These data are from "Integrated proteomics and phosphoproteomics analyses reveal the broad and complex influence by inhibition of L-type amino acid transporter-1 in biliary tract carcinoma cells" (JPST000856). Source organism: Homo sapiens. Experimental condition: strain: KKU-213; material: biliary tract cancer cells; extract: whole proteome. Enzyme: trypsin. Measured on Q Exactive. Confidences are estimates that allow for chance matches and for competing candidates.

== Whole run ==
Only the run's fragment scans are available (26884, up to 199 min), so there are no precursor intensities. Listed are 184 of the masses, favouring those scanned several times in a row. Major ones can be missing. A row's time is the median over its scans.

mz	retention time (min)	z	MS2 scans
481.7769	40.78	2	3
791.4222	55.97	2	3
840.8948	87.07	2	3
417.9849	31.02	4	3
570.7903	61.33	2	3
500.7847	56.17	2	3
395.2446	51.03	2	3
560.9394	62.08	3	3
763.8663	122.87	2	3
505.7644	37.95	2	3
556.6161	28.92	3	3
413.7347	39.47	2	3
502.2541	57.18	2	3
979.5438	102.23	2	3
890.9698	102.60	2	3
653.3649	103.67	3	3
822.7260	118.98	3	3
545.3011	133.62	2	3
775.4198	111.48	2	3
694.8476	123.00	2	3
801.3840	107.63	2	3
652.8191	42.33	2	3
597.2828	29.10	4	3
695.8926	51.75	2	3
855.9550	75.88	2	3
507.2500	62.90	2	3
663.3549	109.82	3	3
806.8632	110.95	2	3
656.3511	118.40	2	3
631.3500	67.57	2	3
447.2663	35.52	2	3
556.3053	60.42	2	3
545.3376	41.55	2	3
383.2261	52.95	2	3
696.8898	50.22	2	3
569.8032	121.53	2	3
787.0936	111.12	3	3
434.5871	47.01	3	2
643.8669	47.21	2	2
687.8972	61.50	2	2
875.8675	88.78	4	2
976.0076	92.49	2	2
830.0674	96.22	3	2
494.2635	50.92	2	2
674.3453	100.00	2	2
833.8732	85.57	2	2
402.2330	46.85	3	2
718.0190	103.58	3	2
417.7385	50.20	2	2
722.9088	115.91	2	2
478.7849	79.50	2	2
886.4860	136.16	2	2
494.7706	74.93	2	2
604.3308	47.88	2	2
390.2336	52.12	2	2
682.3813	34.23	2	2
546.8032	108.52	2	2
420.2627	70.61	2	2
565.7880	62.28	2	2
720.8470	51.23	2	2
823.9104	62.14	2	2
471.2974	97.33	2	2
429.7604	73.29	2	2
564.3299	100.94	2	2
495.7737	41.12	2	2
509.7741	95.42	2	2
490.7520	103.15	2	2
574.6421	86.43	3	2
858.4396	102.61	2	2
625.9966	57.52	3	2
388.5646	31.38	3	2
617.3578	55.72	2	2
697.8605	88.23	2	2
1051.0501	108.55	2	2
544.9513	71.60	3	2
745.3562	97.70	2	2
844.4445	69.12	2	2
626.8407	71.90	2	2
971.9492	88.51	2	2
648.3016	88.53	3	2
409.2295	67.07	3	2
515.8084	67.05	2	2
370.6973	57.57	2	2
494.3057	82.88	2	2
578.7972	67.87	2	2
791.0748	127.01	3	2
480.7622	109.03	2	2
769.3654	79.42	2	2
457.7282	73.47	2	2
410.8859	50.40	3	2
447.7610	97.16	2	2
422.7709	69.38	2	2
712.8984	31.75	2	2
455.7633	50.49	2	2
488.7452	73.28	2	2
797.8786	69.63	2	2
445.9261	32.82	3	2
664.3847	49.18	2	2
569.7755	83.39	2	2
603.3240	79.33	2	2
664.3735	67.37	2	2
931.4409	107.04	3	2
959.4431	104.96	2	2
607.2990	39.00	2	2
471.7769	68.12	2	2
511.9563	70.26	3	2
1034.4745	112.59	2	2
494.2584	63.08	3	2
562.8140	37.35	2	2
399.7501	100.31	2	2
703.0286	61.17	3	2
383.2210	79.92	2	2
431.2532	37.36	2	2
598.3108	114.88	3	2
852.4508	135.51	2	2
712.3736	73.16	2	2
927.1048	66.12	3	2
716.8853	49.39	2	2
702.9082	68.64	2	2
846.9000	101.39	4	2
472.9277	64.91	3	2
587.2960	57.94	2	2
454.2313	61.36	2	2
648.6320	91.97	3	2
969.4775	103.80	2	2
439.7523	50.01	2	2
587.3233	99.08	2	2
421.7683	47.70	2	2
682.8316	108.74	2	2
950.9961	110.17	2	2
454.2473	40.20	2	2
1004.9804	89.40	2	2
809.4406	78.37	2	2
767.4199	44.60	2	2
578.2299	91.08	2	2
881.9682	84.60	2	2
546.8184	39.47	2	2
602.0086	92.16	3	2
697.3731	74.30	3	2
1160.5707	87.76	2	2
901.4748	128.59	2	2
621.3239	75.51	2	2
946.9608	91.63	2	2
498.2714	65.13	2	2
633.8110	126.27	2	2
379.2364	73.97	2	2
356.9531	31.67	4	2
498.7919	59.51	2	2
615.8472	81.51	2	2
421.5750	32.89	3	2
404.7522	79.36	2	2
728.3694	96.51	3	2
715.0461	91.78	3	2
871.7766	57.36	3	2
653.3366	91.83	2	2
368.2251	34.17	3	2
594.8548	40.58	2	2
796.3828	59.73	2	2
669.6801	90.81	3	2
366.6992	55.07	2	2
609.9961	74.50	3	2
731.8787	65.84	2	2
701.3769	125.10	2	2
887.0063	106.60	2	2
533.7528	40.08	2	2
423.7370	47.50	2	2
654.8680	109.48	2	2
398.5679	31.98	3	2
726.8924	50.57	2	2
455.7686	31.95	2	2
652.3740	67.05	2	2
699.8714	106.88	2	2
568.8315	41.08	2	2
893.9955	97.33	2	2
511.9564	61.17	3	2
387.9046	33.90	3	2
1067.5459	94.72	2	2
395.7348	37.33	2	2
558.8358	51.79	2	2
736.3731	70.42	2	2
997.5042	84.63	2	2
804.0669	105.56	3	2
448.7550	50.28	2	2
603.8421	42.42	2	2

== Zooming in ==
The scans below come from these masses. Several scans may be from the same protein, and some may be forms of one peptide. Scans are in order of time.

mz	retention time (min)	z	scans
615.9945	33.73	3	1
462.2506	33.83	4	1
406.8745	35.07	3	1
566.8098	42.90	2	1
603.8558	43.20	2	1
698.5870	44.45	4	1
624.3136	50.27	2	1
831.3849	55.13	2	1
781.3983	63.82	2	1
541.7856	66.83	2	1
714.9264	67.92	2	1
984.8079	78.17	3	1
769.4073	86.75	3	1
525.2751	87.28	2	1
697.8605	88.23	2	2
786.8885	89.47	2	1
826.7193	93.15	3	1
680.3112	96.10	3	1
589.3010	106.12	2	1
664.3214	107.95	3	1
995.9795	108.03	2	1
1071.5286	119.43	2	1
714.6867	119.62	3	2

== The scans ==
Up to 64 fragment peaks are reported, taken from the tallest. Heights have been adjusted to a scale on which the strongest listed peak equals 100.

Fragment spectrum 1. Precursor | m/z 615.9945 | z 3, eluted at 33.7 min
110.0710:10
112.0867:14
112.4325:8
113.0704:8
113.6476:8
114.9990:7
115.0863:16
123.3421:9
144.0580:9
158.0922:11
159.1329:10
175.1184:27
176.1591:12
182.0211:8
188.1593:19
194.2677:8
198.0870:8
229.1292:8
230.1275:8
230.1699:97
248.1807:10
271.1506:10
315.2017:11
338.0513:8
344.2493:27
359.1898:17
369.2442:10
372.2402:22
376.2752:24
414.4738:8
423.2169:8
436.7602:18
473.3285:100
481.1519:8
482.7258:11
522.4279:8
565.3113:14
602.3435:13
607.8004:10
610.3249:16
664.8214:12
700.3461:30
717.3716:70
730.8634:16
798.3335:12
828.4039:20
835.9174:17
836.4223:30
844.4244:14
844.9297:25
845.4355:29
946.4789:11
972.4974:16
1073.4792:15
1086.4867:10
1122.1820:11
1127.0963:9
Fragment annotation:
| m/z | ion |
|---|---|
| 376.2752 | y1 +K[+229.1629] |
| 473.3285 | y2 +P |
| 372.2402 | y5++ +GGR |
| 436.7602 | y6++ +E |
| 565.3113 | y8++ +QE |
| 730.8634 | y11++ +SED |
| 602.3435 | b3 +[+229.1629]-RSE |
| 717.3716 | b4 +D |
| 359.1898 | b4++ |
| 845.4355 | b5 +Q |
| 423.2169 | b5++ |
| 700.3461 | b4-NH3 |
| 828.4039 | b5-NH3 |
| 1086.4867 | b7-NH3 |
| 610.3249 | p-NH3+++ |
| 271.1506 | internal GGR |
| 112.0867 | immonium R-NH3 |
| 230.1699 | tag ion |
Best match: [+229.1629]-RSEDQEEGGRPK[+229.1629], fairly confident, 90%

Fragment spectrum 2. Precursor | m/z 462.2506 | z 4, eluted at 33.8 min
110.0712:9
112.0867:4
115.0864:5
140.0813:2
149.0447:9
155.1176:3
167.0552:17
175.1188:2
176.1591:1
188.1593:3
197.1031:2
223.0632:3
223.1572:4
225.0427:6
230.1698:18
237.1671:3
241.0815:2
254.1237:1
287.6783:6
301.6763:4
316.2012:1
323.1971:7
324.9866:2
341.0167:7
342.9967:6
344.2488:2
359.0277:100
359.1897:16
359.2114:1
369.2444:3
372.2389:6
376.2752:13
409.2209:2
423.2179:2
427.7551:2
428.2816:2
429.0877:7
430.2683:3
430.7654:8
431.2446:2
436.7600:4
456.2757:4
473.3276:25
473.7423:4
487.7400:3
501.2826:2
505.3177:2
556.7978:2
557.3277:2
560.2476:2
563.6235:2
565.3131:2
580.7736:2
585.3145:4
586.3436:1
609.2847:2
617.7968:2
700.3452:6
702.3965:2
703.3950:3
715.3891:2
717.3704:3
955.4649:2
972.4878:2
The same neutral mass as scan 1, in a different charge state and at about the same time. Recurring here: scan 1's b4, b4++, b5++, y1, y2, y5++, y6++ and y8++.
Fragment annotation:
| m/z | ion |
|---|---|
| 376.2752 | y1 +K[+229.1629] |
| 473.3276 | y2 +P |
| 237.1671 | y2++ |
| 372.2389 | y5++ +GGR |
| 436.7600 | y6++ +E |
| 501.2826 | y7++ +E |
| 565.3131 | y8++ +Q |
| 301.6763 | b3++ +[+229.1629]-RSE |
| 717.3704 | b4 +D |
| 359.1897 | b4++ |
| 423.2179 | b5++ +Q |
| 487.7400 | b6++ +E |
| 580.7736 | b8++ +EG |
| 609.2847 | b9++ +G |
| 427.7551 | y6-H2O++ |
| 556.7978 | y8-NH3++ |
| 456.2757 | b2-NH3 |
| 585.3145 | b3-NH3 |
| 700.3452 | b4-NH3 |
| 112.0867 | immonium R-NH3 |
| 230.1698 | tag ion |
Best match: [+229.1629]-RSEDQEEGGRPK[+229.1629], confident, 99%

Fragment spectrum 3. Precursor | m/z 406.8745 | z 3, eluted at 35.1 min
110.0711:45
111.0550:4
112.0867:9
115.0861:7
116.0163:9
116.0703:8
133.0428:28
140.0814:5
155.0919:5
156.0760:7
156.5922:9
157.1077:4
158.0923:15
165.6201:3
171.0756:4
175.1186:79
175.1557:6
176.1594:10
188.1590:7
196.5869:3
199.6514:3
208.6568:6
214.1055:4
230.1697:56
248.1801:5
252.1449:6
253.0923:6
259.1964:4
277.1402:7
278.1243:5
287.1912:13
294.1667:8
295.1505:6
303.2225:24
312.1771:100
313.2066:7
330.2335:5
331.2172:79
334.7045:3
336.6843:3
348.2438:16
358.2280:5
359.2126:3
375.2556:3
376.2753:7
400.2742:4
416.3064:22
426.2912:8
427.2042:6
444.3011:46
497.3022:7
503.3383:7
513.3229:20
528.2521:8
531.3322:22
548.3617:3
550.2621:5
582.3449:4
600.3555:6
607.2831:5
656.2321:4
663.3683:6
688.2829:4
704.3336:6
Fragment annotation:
| m/z | ion |
|---|---|
| 175.1186 | y1 +R |
| 312.1771 | y2 +H |
| 156.5922 | y2++ |
| 427.2042 | y3 +D |
| 214.1055 | y3++ |
| 528.2521 | y4 +T |
| 688.2829 | y5 +C[+57.0215] |
| 331.2172 | b1 +[+229.1629]-T |
| 444.3011 | b2 +I |
| 531.3322 | b3 +S |
| 157.1077 | y1-H2O |
| 158.0923 | y1-NH3 |
| 294.1667 | y2-H2O |
| 295.1505 | y2-NH3 |
| 426.2912 | b2-H2O |
| 513.3229 | b3-H2O |
| 303.2225 | a1 |
| 416.3064 | a2 |
| 503.3383 | a3 |
| 253.0923 | internal DH |
| 110.0711 | immonium H |
| 112.0867 | immonium R-NH3 |
| 133.0428 | immonium C(cam) |
| 230.1697 | tag ion |
Best match: [+229.1629]-TISC[+57.0215]TDHR, confident, 99%

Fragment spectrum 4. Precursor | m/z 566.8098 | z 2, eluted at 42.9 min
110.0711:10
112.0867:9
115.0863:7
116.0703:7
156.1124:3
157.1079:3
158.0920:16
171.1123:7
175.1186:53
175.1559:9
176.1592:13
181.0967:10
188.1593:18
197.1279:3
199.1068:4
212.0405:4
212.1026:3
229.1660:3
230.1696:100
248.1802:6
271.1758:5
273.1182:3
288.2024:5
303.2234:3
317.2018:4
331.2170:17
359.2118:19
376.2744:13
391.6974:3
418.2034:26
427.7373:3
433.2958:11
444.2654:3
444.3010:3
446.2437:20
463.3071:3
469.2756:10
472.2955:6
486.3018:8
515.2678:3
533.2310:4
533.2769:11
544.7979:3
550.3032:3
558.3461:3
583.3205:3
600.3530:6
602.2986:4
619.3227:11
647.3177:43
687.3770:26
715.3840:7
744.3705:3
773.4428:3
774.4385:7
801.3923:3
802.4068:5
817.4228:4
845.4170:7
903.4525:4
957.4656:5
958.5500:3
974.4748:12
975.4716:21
Fragment annotation:
| m/z | ion |
|---|---|
| 175.1186 | y1 +R |
| 288.2024 | y2 +L |
| 486.3018 | y4 +PT |
| 687.3770 | y6 +SN |
| 802.4068 | y7 +D |
| 331.2170 | b1 +[+229.1629]-T |
| 446.2437 | b2 +D |
| 533.2769 | b3 +S |
| 647.3177 | b4 +N |
| 744.3705 | b5 +P |
| 845.4170 | b6 +T |
| 157.1079 | y1-H2O |
| 158.0920 | y1-NH3 |
| 271.1758 | y2-NH3 |
| 469.2756 | y4-NH3 |
| 583.3205 | y5-NH3 |
| 515.2678 | b3-H2O |
| 303.2234 | a1 |
| 619.3227 | a4 |
| 817.4228 | a6 |
| 112.0867 | immonium R-NH3 |
| 230.1696 | tag ion |
Best match: [+229.1629]-TDSNPTLR, confident, 99%

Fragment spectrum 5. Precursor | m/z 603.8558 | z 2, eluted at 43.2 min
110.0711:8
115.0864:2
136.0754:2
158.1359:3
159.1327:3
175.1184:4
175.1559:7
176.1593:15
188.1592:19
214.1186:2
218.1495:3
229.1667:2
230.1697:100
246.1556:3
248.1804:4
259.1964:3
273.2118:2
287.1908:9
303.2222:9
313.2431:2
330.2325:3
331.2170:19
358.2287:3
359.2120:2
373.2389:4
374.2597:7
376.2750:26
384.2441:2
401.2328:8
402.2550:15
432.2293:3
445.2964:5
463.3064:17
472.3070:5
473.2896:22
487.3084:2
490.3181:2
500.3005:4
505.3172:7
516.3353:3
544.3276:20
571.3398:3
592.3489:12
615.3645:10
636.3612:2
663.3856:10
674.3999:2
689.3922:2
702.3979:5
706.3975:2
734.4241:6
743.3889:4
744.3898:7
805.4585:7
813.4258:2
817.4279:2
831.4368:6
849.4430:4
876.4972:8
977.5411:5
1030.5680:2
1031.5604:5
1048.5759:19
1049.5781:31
Fragment annotation:
| m/z | ion |
|---|---|
| 376.2750 | y1 +K[+229.1629] |
| 505.3172 | y2 +E |
| 592.3489 | y3 +S |
| 663.3856 | y4 +A |
| 734.4241 | y5 +A |
| 805.4585 | y6 +A |
| 876.4972 | y7 +A |
| 331.2170 | b1 +[+229.1629]-T |
| 402.2550 | b2 +A |
| 473.2896 | b3 +A |
| 544.3276 | b4 +A |
| 615.3645 | b5 +A |
| 702.3979 | b6 +S |
| 831.4368 | b7 +E |
| 487.3084 | y2-H2O |
| 384.2441 | b2-H2O |
| 813.4258 | b7-H2O |
| 303.2222 | a1 |
| 374.2597 | a2 |
| 445.2964 | a3 |
| 516.3353 | a4 |
| 674.3999 | a6 |
| 214.1186 | internal AAA |
| 230.1697 | tag ion |
Best match: [+229.1629]-TAAAASEK[+229.1629], confident, 99%

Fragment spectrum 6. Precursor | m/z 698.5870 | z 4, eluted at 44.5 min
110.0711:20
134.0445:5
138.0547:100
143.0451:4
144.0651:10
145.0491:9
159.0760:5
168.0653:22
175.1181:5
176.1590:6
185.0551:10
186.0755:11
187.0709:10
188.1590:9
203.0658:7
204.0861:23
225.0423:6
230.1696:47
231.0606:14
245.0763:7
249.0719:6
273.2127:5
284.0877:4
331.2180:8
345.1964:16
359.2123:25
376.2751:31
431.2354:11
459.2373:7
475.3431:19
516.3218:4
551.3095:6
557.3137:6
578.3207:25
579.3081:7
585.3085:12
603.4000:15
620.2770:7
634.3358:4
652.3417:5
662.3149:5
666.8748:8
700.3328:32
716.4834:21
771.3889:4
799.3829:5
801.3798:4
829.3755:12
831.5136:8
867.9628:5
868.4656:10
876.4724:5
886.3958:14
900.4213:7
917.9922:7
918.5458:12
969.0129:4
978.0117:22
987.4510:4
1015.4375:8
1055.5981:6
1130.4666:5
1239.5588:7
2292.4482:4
Fragment annotation:
| m/z | ion |
|---|---|
| 376.2751 | y1 +K[+229.1629] |
| 475.3431 | y2 +V |
| 603.4000 | y3 +Q |
| 716.4834 | y4 +I |
| 831.5136 | y5 +D |
| 918.5458 | y6 +S |
| 1055.5981 | y7 +H |
| 345.1964 | b1 +[+229.1629]-D |
| 459.2373 | b2 +N |
| 138.0547 | oxonium HexNAc fragment |
| 144.0651 | oxonium HexNAc fragment |
| 168.0653 | oxonium HexNAc-2H2O |
| 186.0755 | oxonium HexNAc-H2O |
| 204.0861 | oxonium HexNAc |
| 652.3417 | Y1+++ |
| 876.4724 | Y0++ |
| 978.0117 | Y1++ |
| 185.0551 | internal SD-H2O |
| 203.0658 | internal SD |
| 110.0711 | immonium H |
| 230.1696 | tag ion |
Best match: [+229.1629]-DNHTHSDIQVK[+229.1629] plus an N-glycan near 1038 Da; its composition is open, taking the precursor as the M+1 isotope peak, fairly confident, 90%

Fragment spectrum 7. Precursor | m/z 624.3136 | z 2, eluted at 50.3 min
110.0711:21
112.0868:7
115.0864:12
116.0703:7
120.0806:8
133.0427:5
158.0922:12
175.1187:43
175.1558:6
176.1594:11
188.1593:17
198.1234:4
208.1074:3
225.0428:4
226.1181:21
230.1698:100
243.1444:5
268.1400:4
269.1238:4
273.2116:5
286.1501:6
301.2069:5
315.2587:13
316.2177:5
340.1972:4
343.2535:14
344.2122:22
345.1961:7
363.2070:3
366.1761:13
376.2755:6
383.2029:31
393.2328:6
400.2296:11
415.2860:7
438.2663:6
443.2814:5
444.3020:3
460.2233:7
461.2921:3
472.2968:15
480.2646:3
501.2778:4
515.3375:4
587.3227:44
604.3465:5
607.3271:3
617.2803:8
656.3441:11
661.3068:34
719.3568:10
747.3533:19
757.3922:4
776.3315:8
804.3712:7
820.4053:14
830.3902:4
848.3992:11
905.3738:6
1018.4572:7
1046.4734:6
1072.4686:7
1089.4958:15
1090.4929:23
Fragment annotation:
| m/z | ion |
|---|---|
| 175.1187 | y1 +R |
| 400.2296 | y3 +PQ |
| 501.2778 | y4 +T |
| 661.3068 | y5 +C[+57.0215] |
| 776.3315 | y6 +D |
| 905.3738 | y7 +E |
| 343.2535 | b1 +[+229.1629]-L |
| 472.2968 | b2 +E |
| 587.3227 | b3 +D |
| 747.3533 | b4 +C[+57.0215] |
| 848.3992 | b5 +T |
| 158.0922 | y1-NH3 |
| 286.1501 | y2-NH3 |
| 383.2029 | y3-NH3 |
| 830.3902 | b5-H2O |
| 315.2587 | a1 |
| 444.3020 | a2 |
| 719.3568 | a4 |
| 820.4053 | a5 |
| 112.0868 | immonium R-NH3 |
| 133.0427 | immonium C(cam) |
| 230.1698 | tag ion |
Best match: [+229.1629]-LEDC[+57.0215]TPQR, confident, 99%

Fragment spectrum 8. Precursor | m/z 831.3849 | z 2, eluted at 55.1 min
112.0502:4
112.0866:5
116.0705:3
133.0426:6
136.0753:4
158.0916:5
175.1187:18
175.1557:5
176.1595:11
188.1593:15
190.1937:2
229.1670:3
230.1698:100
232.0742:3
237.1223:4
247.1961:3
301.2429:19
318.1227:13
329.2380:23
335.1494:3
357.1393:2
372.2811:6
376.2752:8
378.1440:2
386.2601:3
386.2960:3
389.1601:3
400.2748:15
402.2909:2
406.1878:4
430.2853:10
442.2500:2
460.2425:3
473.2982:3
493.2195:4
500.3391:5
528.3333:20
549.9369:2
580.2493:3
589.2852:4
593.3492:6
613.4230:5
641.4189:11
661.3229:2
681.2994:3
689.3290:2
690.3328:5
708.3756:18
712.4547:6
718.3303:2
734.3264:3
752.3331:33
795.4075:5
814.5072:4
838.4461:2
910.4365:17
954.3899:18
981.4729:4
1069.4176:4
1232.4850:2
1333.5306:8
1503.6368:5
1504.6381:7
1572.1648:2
Fragment annotation:
| m/z | ion |
|---|---|
| 175.1187 | y1 +R |
| 335.1494 | y2 +C[+57.0215] |
| 406.1878 | y3 +A |
| 493.2195 | y4 +S |
| 580.2493 | y5 +S |
| 681.2994 | y6 +T |
| 752.3331 | y7 +A |
| 954.3899 | y9 +SD |
| 1069.4176 | y10 +D |
| 1232.4850 | y11 +Y |
| 1333.5306 | y12 +T |
| 329.2380 | b1 +[+229.1629]-V |
| 430.2853 | b2 +T |
| 593.3492 | b3 +Y |
| 708.3756 | b4 +D |
| 795.4075 | b5 +S |
| 910.4365 | b6 +D |
| 981.4729 | b7 +A |
| 158.0916 | y1-NH3 |
| 318.1227 | y2-NH3 |
| 389.1601 | y3-NH3 |
| 734.3264 | y7-H2O |
| 301.2429 | a1 |
| 402.2909 | a2 |
| 232.0742 | internal AC[+57.0215] |
| 112.0866 | immonium R-NH3 |
| 133.0426 | immonium C(cam) |
| 136.0753 | immonium Y |
| 230.1698 | tag ion |
Best match: [+229.1629]-VTYDSDATSSAC[+57.0215]R, confident, 99%

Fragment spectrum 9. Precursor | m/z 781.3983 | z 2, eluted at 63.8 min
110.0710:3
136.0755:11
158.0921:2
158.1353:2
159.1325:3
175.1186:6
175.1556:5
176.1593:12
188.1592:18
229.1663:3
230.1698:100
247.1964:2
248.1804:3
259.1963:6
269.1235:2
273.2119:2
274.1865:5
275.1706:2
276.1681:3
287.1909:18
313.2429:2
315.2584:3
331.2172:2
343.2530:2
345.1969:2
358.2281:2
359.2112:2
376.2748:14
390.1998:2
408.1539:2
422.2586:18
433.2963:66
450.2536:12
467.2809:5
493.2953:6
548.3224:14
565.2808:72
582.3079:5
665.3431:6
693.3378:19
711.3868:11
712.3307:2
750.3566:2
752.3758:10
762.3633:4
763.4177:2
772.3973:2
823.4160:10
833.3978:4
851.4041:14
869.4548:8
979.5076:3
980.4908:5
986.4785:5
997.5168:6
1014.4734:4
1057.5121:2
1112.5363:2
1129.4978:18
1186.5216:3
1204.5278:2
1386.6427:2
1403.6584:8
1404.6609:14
Fragment annotation:
| m/z | ion |
|---|---|
| 376.2748 | y1 +K[+229.1629] |
| 433.2963 | y2 +G |
| 548.3224 | y3 +D |
| 711.3868 | y4 +Y |
| 869.4548 | y6 +SA |
| 997.5168 | y7 +Q |
| 1112.5363 | y8 +D |
| 287.1909 | b1 +[+229.1629]-G |
| 450.2536 | b2 +Y |
| 565.2808 | b3 +D |
| 693.3378 | b4 +Q |
| 851.4041 | b6 +SA |
| 1014.4734 | b7 +Y |
| 1129.4978 | b8 +D |
| 1186.5216 | b9 +G |
| 979.5076 | y7-H2O |
| 980.4908 | y7-NH3 |
| 762.3633 | b5-H2O |
| 833.3978 | b6-H2O |
| 259.1963 | a1 |
| 422.2586 | a2 |
| 665.3431 | a4 |
| 823.4160 | a6 |
| 986.4785 | a7 |
| 772.3973 | p-H2O++ |
| 136.0755 | immonium Y |
| 230.1698 | tag ion |
Best match: [+229.1629]-GYDQSAYDGK[+229.1629], confident, 99%

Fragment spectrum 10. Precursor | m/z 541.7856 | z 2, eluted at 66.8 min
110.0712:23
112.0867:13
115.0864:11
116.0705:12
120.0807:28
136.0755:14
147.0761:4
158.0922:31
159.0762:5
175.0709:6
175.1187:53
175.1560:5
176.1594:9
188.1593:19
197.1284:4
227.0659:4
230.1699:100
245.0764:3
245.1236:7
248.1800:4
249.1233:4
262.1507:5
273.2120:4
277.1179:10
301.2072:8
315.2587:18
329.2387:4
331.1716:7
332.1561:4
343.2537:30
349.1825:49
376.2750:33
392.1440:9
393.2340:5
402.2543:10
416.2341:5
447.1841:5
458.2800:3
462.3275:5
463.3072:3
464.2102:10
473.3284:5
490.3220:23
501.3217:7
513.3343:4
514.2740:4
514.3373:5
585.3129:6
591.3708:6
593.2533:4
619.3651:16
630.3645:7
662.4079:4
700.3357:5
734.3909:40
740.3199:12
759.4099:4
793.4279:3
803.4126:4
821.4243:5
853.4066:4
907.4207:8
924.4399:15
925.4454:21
Fragment annotation:
| m/z | ion |
|---|---|
| 175.1187 | y1 +R |
| 262.1507 | y2 +S |
| 349.1825 | y3 +S |
| 464.2102 | y4 +D |
| 593.2533 | y5 +E |
| 740.3199 | y6 +F |
| 343.2537 | b1 +[+229.1629]-L |
| 490.3220 | b2 +F |
| 619.3651 | b3 +E |
| 734.3909 | b4 +D |
| 821.4243 | b5 +S |
| 158.0922 | y1-NH3 |
| 245.1236 | y2-NH3 |
| 331.1716 | y3-H2O |
| 332.1561 | y3-NH3 |
| 447.1841 | y4-NH3 |
| 803.4126 | b5-H2O |
| 315.2587 | a1 |
| 462.3275 | a2 |
| 591.3708 | a3 |
| 793.4279 | a5 |
| 147.0761 | internal SS-CO |
| 175.0709 | internal SS |
| 227.0659 | internal ED-H2O |
| 245.0764 | internal ED |
| 249.1233 | internal FE-CO |
| 277.1179 | internal FE |
| 392.1440 | internal FED |
| 112.0867 | immonium R-NH3 |
| 120.0807 | immonium F |
| 230.1699 | tag ion |
Best match: [+229.1629]-LFEDSSR, confident, 99%

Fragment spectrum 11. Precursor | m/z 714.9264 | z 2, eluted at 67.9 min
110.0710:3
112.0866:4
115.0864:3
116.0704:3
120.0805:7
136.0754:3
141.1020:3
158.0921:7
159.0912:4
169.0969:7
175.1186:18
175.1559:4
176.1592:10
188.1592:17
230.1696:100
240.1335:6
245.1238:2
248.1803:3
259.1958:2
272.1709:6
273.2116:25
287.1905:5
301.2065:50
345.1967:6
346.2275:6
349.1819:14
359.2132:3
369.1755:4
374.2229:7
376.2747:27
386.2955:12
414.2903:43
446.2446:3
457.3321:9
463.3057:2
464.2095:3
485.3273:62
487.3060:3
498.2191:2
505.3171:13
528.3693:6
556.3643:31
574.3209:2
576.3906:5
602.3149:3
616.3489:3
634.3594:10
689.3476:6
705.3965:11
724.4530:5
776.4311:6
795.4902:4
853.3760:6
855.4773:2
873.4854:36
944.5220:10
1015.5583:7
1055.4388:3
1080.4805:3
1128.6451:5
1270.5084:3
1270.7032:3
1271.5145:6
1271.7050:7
Fragment annotation:
| m/z | ion |
|---|---|
| 376.2747 | y1 +K[+229.1629] |
| 505.3171 | y2 +E |
| 634.3594 | y3 +E |
| 705.3965 | y4 +A |
| 776.4311 | y5 +A |
| 873.4854 | y6 +P |
| 944.5220 | y7 +A |
| 1015.5583 | y8 +A |
| 1128.6451 | y9 +L |
| 301.2065 | b1 +[+229.1629]-A |
| 414.2903 | b2 +L |
| 485.3273 | b3 +A |
| 556.3643 | b4 +A |
| 724.4530 | b6 +PA |
| 795.4902 | b7 +A |
| 487.3060 | y2-H2O |
| 616.3489 | y3-H2O |
| 855.4773 | y6-H2O |
| 273.2116 | a1 |
| 386.2955 | a2 |
| 457.3321 | a3 |
| 528.3693 | a4 |
| 141.1020 | internal AP-CO |
| 169.0969 | internal AP |
| 240.1335 | internal AAP |
| 369.1755 | internal PAAE |
| 498.2191 | internal PAAEE |
| 230.1696 | tag ion |
Best match: [+229.1629]-ALAAPAAEEK[+229.1629], confident, 99%

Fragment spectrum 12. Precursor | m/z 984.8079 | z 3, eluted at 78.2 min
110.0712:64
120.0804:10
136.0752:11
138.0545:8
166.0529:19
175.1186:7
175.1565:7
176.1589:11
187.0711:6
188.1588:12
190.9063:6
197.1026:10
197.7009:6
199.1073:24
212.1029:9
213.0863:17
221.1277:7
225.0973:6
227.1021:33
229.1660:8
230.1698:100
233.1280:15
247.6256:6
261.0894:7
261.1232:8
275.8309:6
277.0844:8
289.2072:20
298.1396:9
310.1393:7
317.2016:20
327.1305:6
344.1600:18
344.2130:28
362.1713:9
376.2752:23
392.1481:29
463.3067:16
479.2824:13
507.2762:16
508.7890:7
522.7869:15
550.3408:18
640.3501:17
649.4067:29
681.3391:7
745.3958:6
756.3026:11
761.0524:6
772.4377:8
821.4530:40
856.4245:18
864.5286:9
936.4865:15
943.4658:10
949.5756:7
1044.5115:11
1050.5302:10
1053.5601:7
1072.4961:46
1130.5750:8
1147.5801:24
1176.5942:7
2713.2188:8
Fragment annotation:
| m/z | ion |
|---|---|
| 376.2752 | y1 +K[+229.1629] |
| 463.3067 | y2 +S |
| 550.3408 | y3 +S |
| 649.4067 | y4 +V |
| 821.4530 | y6 +GD |
| 936.4865 | y7 +N[+0.9840] |
| 1050.5302 | y8 +N |
| 1147.5801 | y9 +P |
| 317.2016 | b1 +[+229.1629]-S |
| 640.3501 | b4 +PPE |
| 856.4245 | b6 +SE |
| 943.4658 | b7 +S |
| 1072.4961 | b8 +E |
| 289.2072 | a1 |
| 197.1026 | internal SH-CO |
| 199.1073 | internal PE-CO |
| 212.1029 | internal PN |
| 225.0973 | internal SH |
| 227.1021 | internal PE |
| 233.1280 | internal PY-CO |
| 261.1232 | internal PY |
| 327.1305 | internal PNN[+0.9840] |
| 344.1600 | internal PYT-H2O |
| 362.1713 | internal PYT |
| 110.0712 | immonium H |
| 120.0804 | immonium F |
| 136.0752 | immonium Y |
| 230.1698 | tag ion |
Best match: [+229.1629]-SPPESESEPYTFSHPNN[+0.9840]GDVSSK[+229.1629] via the M+1 peak, fairly confident, 90%

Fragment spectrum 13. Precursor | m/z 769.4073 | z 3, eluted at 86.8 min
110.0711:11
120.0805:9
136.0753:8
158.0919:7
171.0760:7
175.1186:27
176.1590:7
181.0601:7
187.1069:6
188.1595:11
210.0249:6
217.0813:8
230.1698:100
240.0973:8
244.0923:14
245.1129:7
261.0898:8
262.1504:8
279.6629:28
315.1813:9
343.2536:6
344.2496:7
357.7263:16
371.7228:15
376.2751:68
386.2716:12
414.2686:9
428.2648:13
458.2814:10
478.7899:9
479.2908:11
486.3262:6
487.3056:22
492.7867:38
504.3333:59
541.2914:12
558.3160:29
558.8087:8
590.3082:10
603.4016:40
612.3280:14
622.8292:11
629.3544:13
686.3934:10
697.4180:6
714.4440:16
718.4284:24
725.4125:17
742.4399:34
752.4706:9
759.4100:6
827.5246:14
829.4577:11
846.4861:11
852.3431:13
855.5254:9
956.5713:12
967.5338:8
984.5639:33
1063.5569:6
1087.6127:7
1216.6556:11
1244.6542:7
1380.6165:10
Fragment annotation:
| m/z | ion |
|---|---|
| 376.2751 | y1 +K[+229.1629] |
| 504.3333 | y2 +Q |
| 603.4016 | y3 +V |
| 718.4284 | y4 +D |
| 846.4861 | y5 +Q |
| 386.2716 | b1 +[+229.1629]-R |
| 558.3160 | b3 +GD |
| 279.6629 | b3++ |
| 629.3544 | b4 +A |
| 315.1813 | b4++ |
| 742.4399 | b5 +L |
| 371.7228 | b5++ |
| 855.5254 | b6 +I |
| 428.2648 | b6++ |
| 984.5639 | b7 +E |
| 492.7867 | b7++ |
| 1244.6542 | b9 +ME |
| 622.8292 | b9++ |
| 486.3262 | y2-H2O |
| 487.3056 | y2-NH3 |
| 829.4577 | y5-NH3 |
| 541.2914 | b3-NH3 |
| 612.3280 | b4-NH3 |
| 725.4125 | b5-NH3 |
| 967.5338 | b7-NH3 |
| 714.4440 | a5 |
| 827.5246 | a6 |
| 956.5713 | a7 |
| 1216.6556 | a9 |
| 217.0813 | internal ES |
| 244.0923 | internal QD |
| 261.0898 | internal EM |
| 230.1698 | tag ion |
Best match: [+229.1629]-RGDALIEMESEQDVQK[+229.1629], confident, 99%

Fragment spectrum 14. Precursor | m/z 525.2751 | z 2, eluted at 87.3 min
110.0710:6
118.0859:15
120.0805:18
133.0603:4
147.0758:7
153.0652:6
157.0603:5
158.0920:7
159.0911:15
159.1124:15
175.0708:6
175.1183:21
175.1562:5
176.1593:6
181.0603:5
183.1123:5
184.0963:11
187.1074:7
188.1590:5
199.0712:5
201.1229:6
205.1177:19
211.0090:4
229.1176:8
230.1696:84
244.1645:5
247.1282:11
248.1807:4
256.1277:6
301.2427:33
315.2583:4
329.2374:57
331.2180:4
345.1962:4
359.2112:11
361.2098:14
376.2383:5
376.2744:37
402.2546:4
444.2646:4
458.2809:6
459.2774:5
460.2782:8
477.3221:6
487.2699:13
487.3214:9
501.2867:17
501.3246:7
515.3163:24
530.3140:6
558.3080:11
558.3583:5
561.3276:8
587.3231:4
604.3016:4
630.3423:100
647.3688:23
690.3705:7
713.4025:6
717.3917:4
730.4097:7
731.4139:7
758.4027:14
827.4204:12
Fragment annotation:
| m/z | ion |
|---|---|
| 118.0859 | y1 +V |
| 205.1177 | y2 +S |
| 329.2374 | b1 +[+229.1629]-V |
| 515.3163 | b2 +W |
| 630.3423 | b3 +D |
| 758.4027 | b4 +Q |
| 187.1074 | y2-H2O |
| 827.4204 | b5-H2O |
| 301.2427 | a1 |
| 487.3214 | a2 |
| 730.4097 | a4 |
| 159.0911 | immonium W |
| 230.1696 | tag ion |
Best match: [+229.1629]-VWDQSSV, fairly confident, 85%

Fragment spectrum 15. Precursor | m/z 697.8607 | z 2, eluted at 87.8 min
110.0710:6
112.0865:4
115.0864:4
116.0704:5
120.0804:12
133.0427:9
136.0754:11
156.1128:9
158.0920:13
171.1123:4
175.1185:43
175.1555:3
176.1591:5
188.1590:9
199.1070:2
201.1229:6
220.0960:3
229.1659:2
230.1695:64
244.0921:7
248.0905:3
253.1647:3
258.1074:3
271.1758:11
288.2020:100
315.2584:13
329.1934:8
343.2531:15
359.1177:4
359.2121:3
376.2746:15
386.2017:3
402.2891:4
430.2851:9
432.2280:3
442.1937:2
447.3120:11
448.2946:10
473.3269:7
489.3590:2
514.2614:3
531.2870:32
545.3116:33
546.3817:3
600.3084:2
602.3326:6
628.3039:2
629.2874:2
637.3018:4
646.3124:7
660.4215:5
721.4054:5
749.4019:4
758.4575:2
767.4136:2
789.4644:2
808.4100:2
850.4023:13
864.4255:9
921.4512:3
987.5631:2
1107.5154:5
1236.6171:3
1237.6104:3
Fragment annotation:
| m/z | ion |
|---|---|
| 175.1185 | y1 +R |
| 288.2020 | y2 +L |
| 850.4023 | y8 |
| 343.2531 | b1 +[+229.1629]-L |
| 430.2851 | b2 +S |
| 545.3116 | b3 +D |
| 602.3326 | b4 +G |
| 1107.5154 | b9 |
| 158.0920 | y1-NH3 |
| 271.1758 | y2-NH3 |
| 315.2584 | a1 |
| 402.2891 | a2 |
| 112.0865 | immonium R-NH3 |
| 230.1695 | tag ion |
Best match: [+229.1629]-LSDGDMTSALR, confident, 99%

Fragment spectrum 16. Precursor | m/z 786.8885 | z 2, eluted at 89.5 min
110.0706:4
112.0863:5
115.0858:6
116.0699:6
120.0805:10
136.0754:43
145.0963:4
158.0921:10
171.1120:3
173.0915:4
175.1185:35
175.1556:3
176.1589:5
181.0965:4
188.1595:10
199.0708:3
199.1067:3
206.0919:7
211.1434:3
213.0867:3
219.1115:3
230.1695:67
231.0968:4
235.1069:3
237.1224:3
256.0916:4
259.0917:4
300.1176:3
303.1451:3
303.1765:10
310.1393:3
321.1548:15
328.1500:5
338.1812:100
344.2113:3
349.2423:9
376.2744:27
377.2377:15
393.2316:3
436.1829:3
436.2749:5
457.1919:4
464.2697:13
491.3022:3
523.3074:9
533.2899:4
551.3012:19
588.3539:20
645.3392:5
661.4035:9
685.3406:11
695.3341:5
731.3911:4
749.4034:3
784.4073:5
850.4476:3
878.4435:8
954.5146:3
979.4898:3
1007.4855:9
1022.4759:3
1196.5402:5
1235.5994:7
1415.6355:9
Fragment annotation:
| m/z | ion |
|---|---|
| 175.1185 | y1 +R |
| 338.1812 | y2 +Y |
| 695.3341 | y5 +ELD |
| 1022.4759 | y8 +PTE |
| 1196.5402 | y10 +SS |
| 377.2377 | b1 +[+229.1629]-F |
| 464.2697 | b2 +S |
| 551.3012 | b3 +S |
| 749.4034 | b5 +PT |
| 878.4435 | b6 +E |
| 1007.4855 | b7 +E |
| 1235.5994 | b9 +LD |
| 158.0921 | y1-NH3 |
| 321.1548 | y2-NH3 |
| 436.1829 | y3-NH3 |
| 533.2899 | b3-H2O |
| 731.3911 | b5-H2O |
| 349.2423 | a1 |
| 436.2749 | a2 |
| 523.3074 | a3 |
| 850.4476 | a6 |
| 979.4898 | a7 |
| 171.1120 | internal PT-CO |
| 181.0965 | internal PT-H2O |
| 199.1067 | internal PT |
| 213.0867 | internal TE-H2O |
| 231.0968 | internal TE |
| 259.0917 | internal EE |
| 310.1393 | internal PTE-H2O |
| 328.1500 | internal PTE |
| 457.1919 | internal PTEE |
| 112.0863 | immonium R-NH3 |
| 120.0805 | immonium F |
| 136.0754 | immonium Y |
| 230.1695 | tag ion |
Best match: [+229.1629]-FSSPTEELDYR, confident, 99%

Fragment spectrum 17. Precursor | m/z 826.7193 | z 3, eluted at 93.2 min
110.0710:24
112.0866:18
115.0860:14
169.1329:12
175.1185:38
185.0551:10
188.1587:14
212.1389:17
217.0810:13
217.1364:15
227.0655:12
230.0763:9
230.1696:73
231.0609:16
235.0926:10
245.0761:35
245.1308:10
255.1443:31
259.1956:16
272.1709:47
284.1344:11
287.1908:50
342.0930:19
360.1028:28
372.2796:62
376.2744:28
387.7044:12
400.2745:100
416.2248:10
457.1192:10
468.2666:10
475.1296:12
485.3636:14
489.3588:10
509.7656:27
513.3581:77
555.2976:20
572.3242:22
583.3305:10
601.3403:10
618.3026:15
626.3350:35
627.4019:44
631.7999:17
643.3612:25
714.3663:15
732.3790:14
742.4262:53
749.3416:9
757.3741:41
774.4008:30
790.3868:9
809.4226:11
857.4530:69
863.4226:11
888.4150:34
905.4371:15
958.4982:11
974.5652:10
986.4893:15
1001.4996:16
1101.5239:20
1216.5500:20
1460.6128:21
Fragment annotation:
| m/z | ion |
|---|---|
| 175.1185 | y1 +R |
| 272.1709 | y2 +P |
| 572.3242 | y5 +SGR |
| 643.3612 | y6 +A |
| 774.4008 | y7 +M |
| 387.7044 | y7++ |
| 905.4371 | y8 +M |
| 509.7656 | y9++ +L |
| 631.7999 | y11++ +ED |
| 287.1908 | b1 +[+229.1629]-G |
| 400.2745 | b2 +I |
| 513.3581 | b3 +I |
| 627.4019 | b4 +N |
| 742.4262 | b5 +D |
| 857.4530 | b6 +D |
| 986.4893 | b7 +E |
| 1101.5239 | b8 +D |
| 1216.5500 | b9 +D |
| 1460.6128 | b11 +ED |
| 255.1443 | y2-NH3 |
| 468.2666 | y4-NH3 |
| 555.2976 | y5-NH3 |
| 626.3350 | y6-NH3 |
| 757.3741 | y7-NH3 |
| 888.4150 | y8-NH3 |
| 1001.4996 | y9-NH3 |
| 259.1956 | a1 |
| 372.2796 | a2 |
| 485.3636 | a3 |
| 958.4982 | a7 |
| 217.0810 | internal DE-CO |
| 217.1364 | internal LM-CO |
| 227.0655 | internal DE-H2O |
| 230.0763 | internal ND |
| 231.0609 | internal DD |
| 245.0761 | internal DE |
| 245.1308 | internal LM |
| 342.0930 | internal DDE-H2O |
| 360.1028 | internal DDE |
| 475.1296 | internal DDED |
| 112.0866 | immonium R-NH3 |
| 230.1696 | tag ion |
Best match: [+229.1629]-GIINDDEDDEDLMMASGRPR, confident, 99%

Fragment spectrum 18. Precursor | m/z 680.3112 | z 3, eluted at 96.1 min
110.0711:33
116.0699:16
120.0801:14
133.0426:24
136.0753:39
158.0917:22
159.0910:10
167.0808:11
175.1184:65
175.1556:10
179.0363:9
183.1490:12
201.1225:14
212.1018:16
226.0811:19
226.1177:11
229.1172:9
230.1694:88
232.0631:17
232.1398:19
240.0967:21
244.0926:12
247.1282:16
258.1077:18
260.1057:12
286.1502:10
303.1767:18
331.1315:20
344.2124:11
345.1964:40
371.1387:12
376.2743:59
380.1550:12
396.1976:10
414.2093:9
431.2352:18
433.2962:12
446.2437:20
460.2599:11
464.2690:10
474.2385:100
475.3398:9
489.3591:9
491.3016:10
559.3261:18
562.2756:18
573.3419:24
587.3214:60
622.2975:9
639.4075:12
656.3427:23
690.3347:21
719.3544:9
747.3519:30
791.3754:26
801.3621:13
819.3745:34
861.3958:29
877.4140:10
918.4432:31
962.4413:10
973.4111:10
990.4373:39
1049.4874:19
Fragment annotation:
| m/z | ion |
|---|---|
| 175.1184 | y1 +R |
| 303.1767 | y2 +Q |
| 431.2352 | y3 +Q |
| 562.2756 | y4 +M |
| 690.3347 | y5 +Q |
| 819.3745 | y6 +E |
| 918.4432 | y7 +V |
| 1049.4874 | y8 +M |
| 345.1964 | b1 +[+229.1629]-D |
| 474.2385 | b2 +E |
| 587.3214 | b3 +I |
| 747.3519 | b4 +C[+57.0215] |
| 861.3958 | b5 +N |
| 990.4373 | b6 +E |
| 158.0917 | y1-NH3 |
| 286.1502 | y2-NH3 |
| 414.2093 | y3-NH3 |
| 801.3621 | y6-H2O |
| 973.4111 | b6-NH3 |
| 446.2437 | a2 |
| 559.3261 | a3 |
| 719.3544 | a4 |
| 962.4413 | a6 |
| 201.1225 | internal VE-CO |
| 226.0811 | internal NE-H2O |
| 229.1172 | internal VE |
| 240.0967 | internal EQ-H2O |
| 244.0926 | internal NE |
| 258.1077 | internal EQ |
| 260.1057 | internal QM |
| 133.0426 | immonium C(cam) |
| 230.1694 | tag ion |
Best match: [+229.1629]-DEIC[+57.0215]NEMVEQMQQR, confident, 99%

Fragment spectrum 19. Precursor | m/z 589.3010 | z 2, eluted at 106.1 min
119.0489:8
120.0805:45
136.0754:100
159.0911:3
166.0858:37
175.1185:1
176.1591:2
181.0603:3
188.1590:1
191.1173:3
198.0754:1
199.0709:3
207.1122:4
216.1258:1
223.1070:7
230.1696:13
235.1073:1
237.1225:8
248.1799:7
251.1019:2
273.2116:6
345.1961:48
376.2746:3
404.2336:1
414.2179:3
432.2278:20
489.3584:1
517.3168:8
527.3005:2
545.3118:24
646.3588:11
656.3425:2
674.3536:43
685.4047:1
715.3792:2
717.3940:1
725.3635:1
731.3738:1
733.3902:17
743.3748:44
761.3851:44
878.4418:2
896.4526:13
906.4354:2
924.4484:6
Fragment annotation: -
Best match: unknown

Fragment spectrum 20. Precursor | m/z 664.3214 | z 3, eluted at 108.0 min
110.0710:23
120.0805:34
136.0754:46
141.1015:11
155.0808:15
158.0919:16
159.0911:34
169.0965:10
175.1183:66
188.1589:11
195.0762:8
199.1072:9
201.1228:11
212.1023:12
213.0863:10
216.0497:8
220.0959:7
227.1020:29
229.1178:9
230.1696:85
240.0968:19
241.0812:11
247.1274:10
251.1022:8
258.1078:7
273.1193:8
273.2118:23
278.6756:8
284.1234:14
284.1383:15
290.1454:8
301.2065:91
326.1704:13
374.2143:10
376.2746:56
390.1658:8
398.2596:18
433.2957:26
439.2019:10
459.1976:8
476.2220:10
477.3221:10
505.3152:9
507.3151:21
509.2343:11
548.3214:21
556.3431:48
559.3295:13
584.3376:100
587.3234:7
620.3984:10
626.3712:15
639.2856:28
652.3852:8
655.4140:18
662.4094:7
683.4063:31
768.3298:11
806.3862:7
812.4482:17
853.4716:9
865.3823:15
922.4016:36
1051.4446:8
Fragment annotation:
| m/z | ion |
|---|---|
| 175.1183 | y1 +R |
| 290.1454 | y2 +D |
| 476.2220 | y3 +W |
| 639.2856 | y4 +Y |
| 768.3298 | y5 +E |
| 865.3823 | y6 +P |
| 922.4016 | y7 +G |
| 1051.4446 | y8 +E |
| 301.2065 | b1 +[+229.1629]-A |
| 398.2596 | b2 +P |
| 584.3376 | b3 +W |
| 683.4063 | b4 +V |
| 812.4482 | b5 +E |
| 158.0919 | y1-NH3 |
| 273.1193 | y2-NH3 |
| 459.1976 | y3-NH3 |
| 273.2118 | a1 |
| 556.3431 | a3 |
| 655.4140 | a4 |
| 155.0808 | internal GP |
| 199.1072 | internal PE-CO |
| 201.1228 | internal VE-CO |
| 227.1020 | internal PE |
| 229.1178 | internal VE |
| 240.0968 | internal EQ-H2O |
| 258.1078 | internal EQ |
| 284.1234 | internal EGP |
| 284.1383 | internal PW |
| 390.1658 | internal PEY |
| 136.0754 | immonium Y |
| 159.0911 | immonium W |
| 230.1696 | tag ion |
Best match: [+229.1629]-APWVEQEGPEYWDR, confident, 99%

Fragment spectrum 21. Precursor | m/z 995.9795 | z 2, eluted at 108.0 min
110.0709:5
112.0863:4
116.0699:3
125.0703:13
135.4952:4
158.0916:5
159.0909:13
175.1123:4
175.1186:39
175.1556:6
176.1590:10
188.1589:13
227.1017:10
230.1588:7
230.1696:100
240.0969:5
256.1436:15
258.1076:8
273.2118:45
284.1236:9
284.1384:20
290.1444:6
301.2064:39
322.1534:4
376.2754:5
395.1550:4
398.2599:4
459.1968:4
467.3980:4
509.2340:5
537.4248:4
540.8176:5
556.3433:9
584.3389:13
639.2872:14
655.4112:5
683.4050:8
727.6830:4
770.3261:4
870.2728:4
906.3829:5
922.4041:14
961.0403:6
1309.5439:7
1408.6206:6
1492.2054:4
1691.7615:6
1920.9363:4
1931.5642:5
The same neutral mass as scan 20, at another charge and at about the same time. Shared peaks include scan 20's b1, b2, b3, b4, y1, y2, y4 and y7.
Fragment annotation:
| m/z | ion |
|---|---|
| 175.1186 | y1 +R |
| 290.1444 | y2 +D |
| 639.2872 | y4 +YW |
| 922.4041 | y7 +GPE |
| 301.2064 | b1 +[+229.1629]-A |
| 398.2599 | b2 +P |
| 584.3389 | b3 +W |
| 683.4050 | b4 +V |
| 158.0916 | y1-NH3 |
| 459.1968 | y3-NH3 |
| 273.2118 | a1 |
| 556.3433 | a3 |
| 655.4112 | a4 |
| 284.1236 | internal EGP |
| 112.0863 | immonium R-NH3 |
| 159.0909 | immonium W |
| 230.1696 | tag ion |
Best match: [+229.1629]-APWVEQEGPEYWDR, confident, 99%

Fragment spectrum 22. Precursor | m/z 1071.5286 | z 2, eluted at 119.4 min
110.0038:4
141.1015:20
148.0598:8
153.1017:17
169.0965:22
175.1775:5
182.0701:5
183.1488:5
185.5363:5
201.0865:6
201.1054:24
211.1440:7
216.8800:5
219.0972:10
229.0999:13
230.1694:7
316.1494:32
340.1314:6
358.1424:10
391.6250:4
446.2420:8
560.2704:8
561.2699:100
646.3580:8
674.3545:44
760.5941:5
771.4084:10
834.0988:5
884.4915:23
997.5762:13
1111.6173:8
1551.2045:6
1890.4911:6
Fragment annotation:
| m/z | ion |
|---|---|
| 148.0598 | y1 +E |
| 219.0972 | y2 +A |
| 316.1494 | y3 +P |
| 446.2420 | b2 +[+229.1629]-DT |
| 561.2699 | b3 +D |
| 674.3545 | b4 +I |
| 771.4084 | b5 +P |
| 884.4915 | b6 +L |
| 997.5762 | b7 +L |
| 1111.6173 | b8 +N |
| 201.0865 | y2-H2O |
| 646.3580 | a4 |
| 141.1015 | internal PA-CO |
| 169.0965 | internal PA |
| 183.1488 | internal IP-CO |
| 201.1054 | internal PM-CO |
| 211.1440 | internal IP |
| 229.0999 | internal PM |
| 340.1314 | internal EPM-H2O |
| 358.1424 | internal EPM |
| 230.1694 | tag ion |
Best match: [+229.1629]-DTDIPLLNTQEPMEPAE, confident, 99%

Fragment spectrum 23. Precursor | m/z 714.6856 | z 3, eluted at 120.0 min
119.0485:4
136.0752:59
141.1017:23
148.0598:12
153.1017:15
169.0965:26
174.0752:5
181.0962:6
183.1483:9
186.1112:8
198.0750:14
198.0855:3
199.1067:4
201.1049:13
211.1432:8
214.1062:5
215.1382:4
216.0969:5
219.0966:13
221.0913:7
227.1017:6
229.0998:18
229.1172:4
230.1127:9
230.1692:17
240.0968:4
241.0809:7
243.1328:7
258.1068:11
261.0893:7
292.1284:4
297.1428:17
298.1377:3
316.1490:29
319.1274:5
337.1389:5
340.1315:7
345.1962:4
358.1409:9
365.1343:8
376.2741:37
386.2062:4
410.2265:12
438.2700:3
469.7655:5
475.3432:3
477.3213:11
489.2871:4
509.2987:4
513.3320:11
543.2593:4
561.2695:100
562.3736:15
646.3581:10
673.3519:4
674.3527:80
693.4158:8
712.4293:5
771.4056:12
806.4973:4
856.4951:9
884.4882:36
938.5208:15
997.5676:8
The same neutral mass as scan 22, in a different charge state. Recurring here: scan 22's b3, b4, b5, b6, b7, y1, y2 and y3.
Fragment annotation:
| m/z | ion |
|---|---|
| 148.0598 | y1 +E |
| 219.0966 | y2 +A |
| 316.1490 | y3 +P |
| 345.1962 | b1 +[+229.1629]-D |
| 561.2695 | b3 +TD |
| 674.3527 | b4 +I |
| 771.4056 | b5 +P |
| 884.4882 | b6 +L |
| 997.5676 | b7 +L |
| 298.1377 | y3-H2O |
| 543.2593 | b3-H2O |
| 646.3581 | a4 |
| 856.4951 | a6 |
| 340.1315 | internal EPM-H2O |
| 358.1409 | internal EPM |
| 438.2700 | internal PLLN |
| 230.1692 | tag ion |
Best match: [+229.1629]-DTDIPLLNTQEPMEPAE, confident, 99%

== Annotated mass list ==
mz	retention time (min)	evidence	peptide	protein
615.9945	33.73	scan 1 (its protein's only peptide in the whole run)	[+229.1629]-RSEDQEEGGRPK[+229.1629]	ZNF598 (rests on one peptide)
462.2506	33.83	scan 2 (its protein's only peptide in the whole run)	[+229.1629]-RSEDQEEGGRPK[+229.1629]	ZNF598 (rests on one peptide)
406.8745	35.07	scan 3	[+229.1629]-TISC[+57.0215]TDHR	CDCP1
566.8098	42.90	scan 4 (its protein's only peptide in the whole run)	[+229.1629]-TDSNPTLR	FBXO11 (rests on one peptide)
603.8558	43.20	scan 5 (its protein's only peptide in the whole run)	[+229.1629]-TAAAASEK[+229.1629]	C19orf53 (rests on one peptide)
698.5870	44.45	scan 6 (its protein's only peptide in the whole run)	[+229.1629]-DNHTHSDIQVK[+229.1629] with an N-glycan of about 1038 Da, composition not settled, taking the precursor as the M+1 isotope peak	PLD3 (rests on one peptide)
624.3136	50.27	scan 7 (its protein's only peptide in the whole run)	[+229.1629]-LEDC[+57.0215]TPQR	TSPAN6 (rests on one peptide)
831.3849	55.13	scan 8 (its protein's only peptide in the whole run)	[+229.1629]-VTYDSDATSSAC[+57.0215]R	LEPROT (rests on one peptide)
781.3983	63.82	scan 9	[+229.1629]-GYDQSAYDGK[+229.1629]	HLA-C
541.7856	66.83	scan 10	[+229.1629]-LFEDSSR	CIT
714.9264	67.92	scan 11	[+229.1629]-ALAAPAAEEK[+229.1629]	SLC7A5
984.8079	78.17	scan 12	[+229.1629]-SPPESESEPYTFSHPNN[+0.9840]GDVSSK[+229.1629] via the M+1 peak	CDCP1
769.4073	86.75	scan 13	[+229.1629]-RGDALIEMESEQDVQK[+229.1629]	GRSF1
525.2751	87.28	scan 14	[+229.1629]-VWDQSSV	CIT
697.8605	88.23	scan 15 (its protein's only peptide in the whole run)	[+229.1629]-LSDGDMTSALR	ATRIP (rests on one peptide)
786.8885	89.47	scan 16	[+229.1629]-FSSPTEELDYR	TACC2
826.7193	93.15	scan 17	[+229.1629]-GIINDDEDDEDLMMASGRPR	WDHD1
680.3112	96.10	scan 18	[+229.1629]-DEIC[+57.0215]NEMVEQMQQR	KIF20A
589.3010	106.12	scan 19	not assigned	-
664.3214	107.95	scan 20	[+229.1629]-APWVEQEGPEYWDR	HLA-C
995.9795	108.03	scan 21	[+229.1629]-APWVEQEGPEYWDR	HLA-C
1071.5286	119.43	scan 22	[+229.1629]-DTDIPLLNTQEPMEPAE	CDCP1
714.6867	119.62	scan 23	[+229.1629]-DTDIPLLNTQEPMEPAE	CDCP1

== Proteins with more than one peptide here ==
- Scans 3, 12, 22 and 23: 3 peptides of CUB domain-containing protein 1 (CDCP1, Q9H5V8). These scans cover residues 414-421 and 797-836 of its 836 residues.
- Scans 9, 20 and 21: 2 peptides of HLA class I histocompatibility antigen, C alpha chain (HLA-C, P10321). These scans cover residues 73-86 and 136-145 of its 366 residues.
- Scans 10 and 14: 2 peptides of Citron Rho-interacting kinase (CIT, O14578). These scans cover residues 1997-2003 and 2021-2027 of its 2027 residues.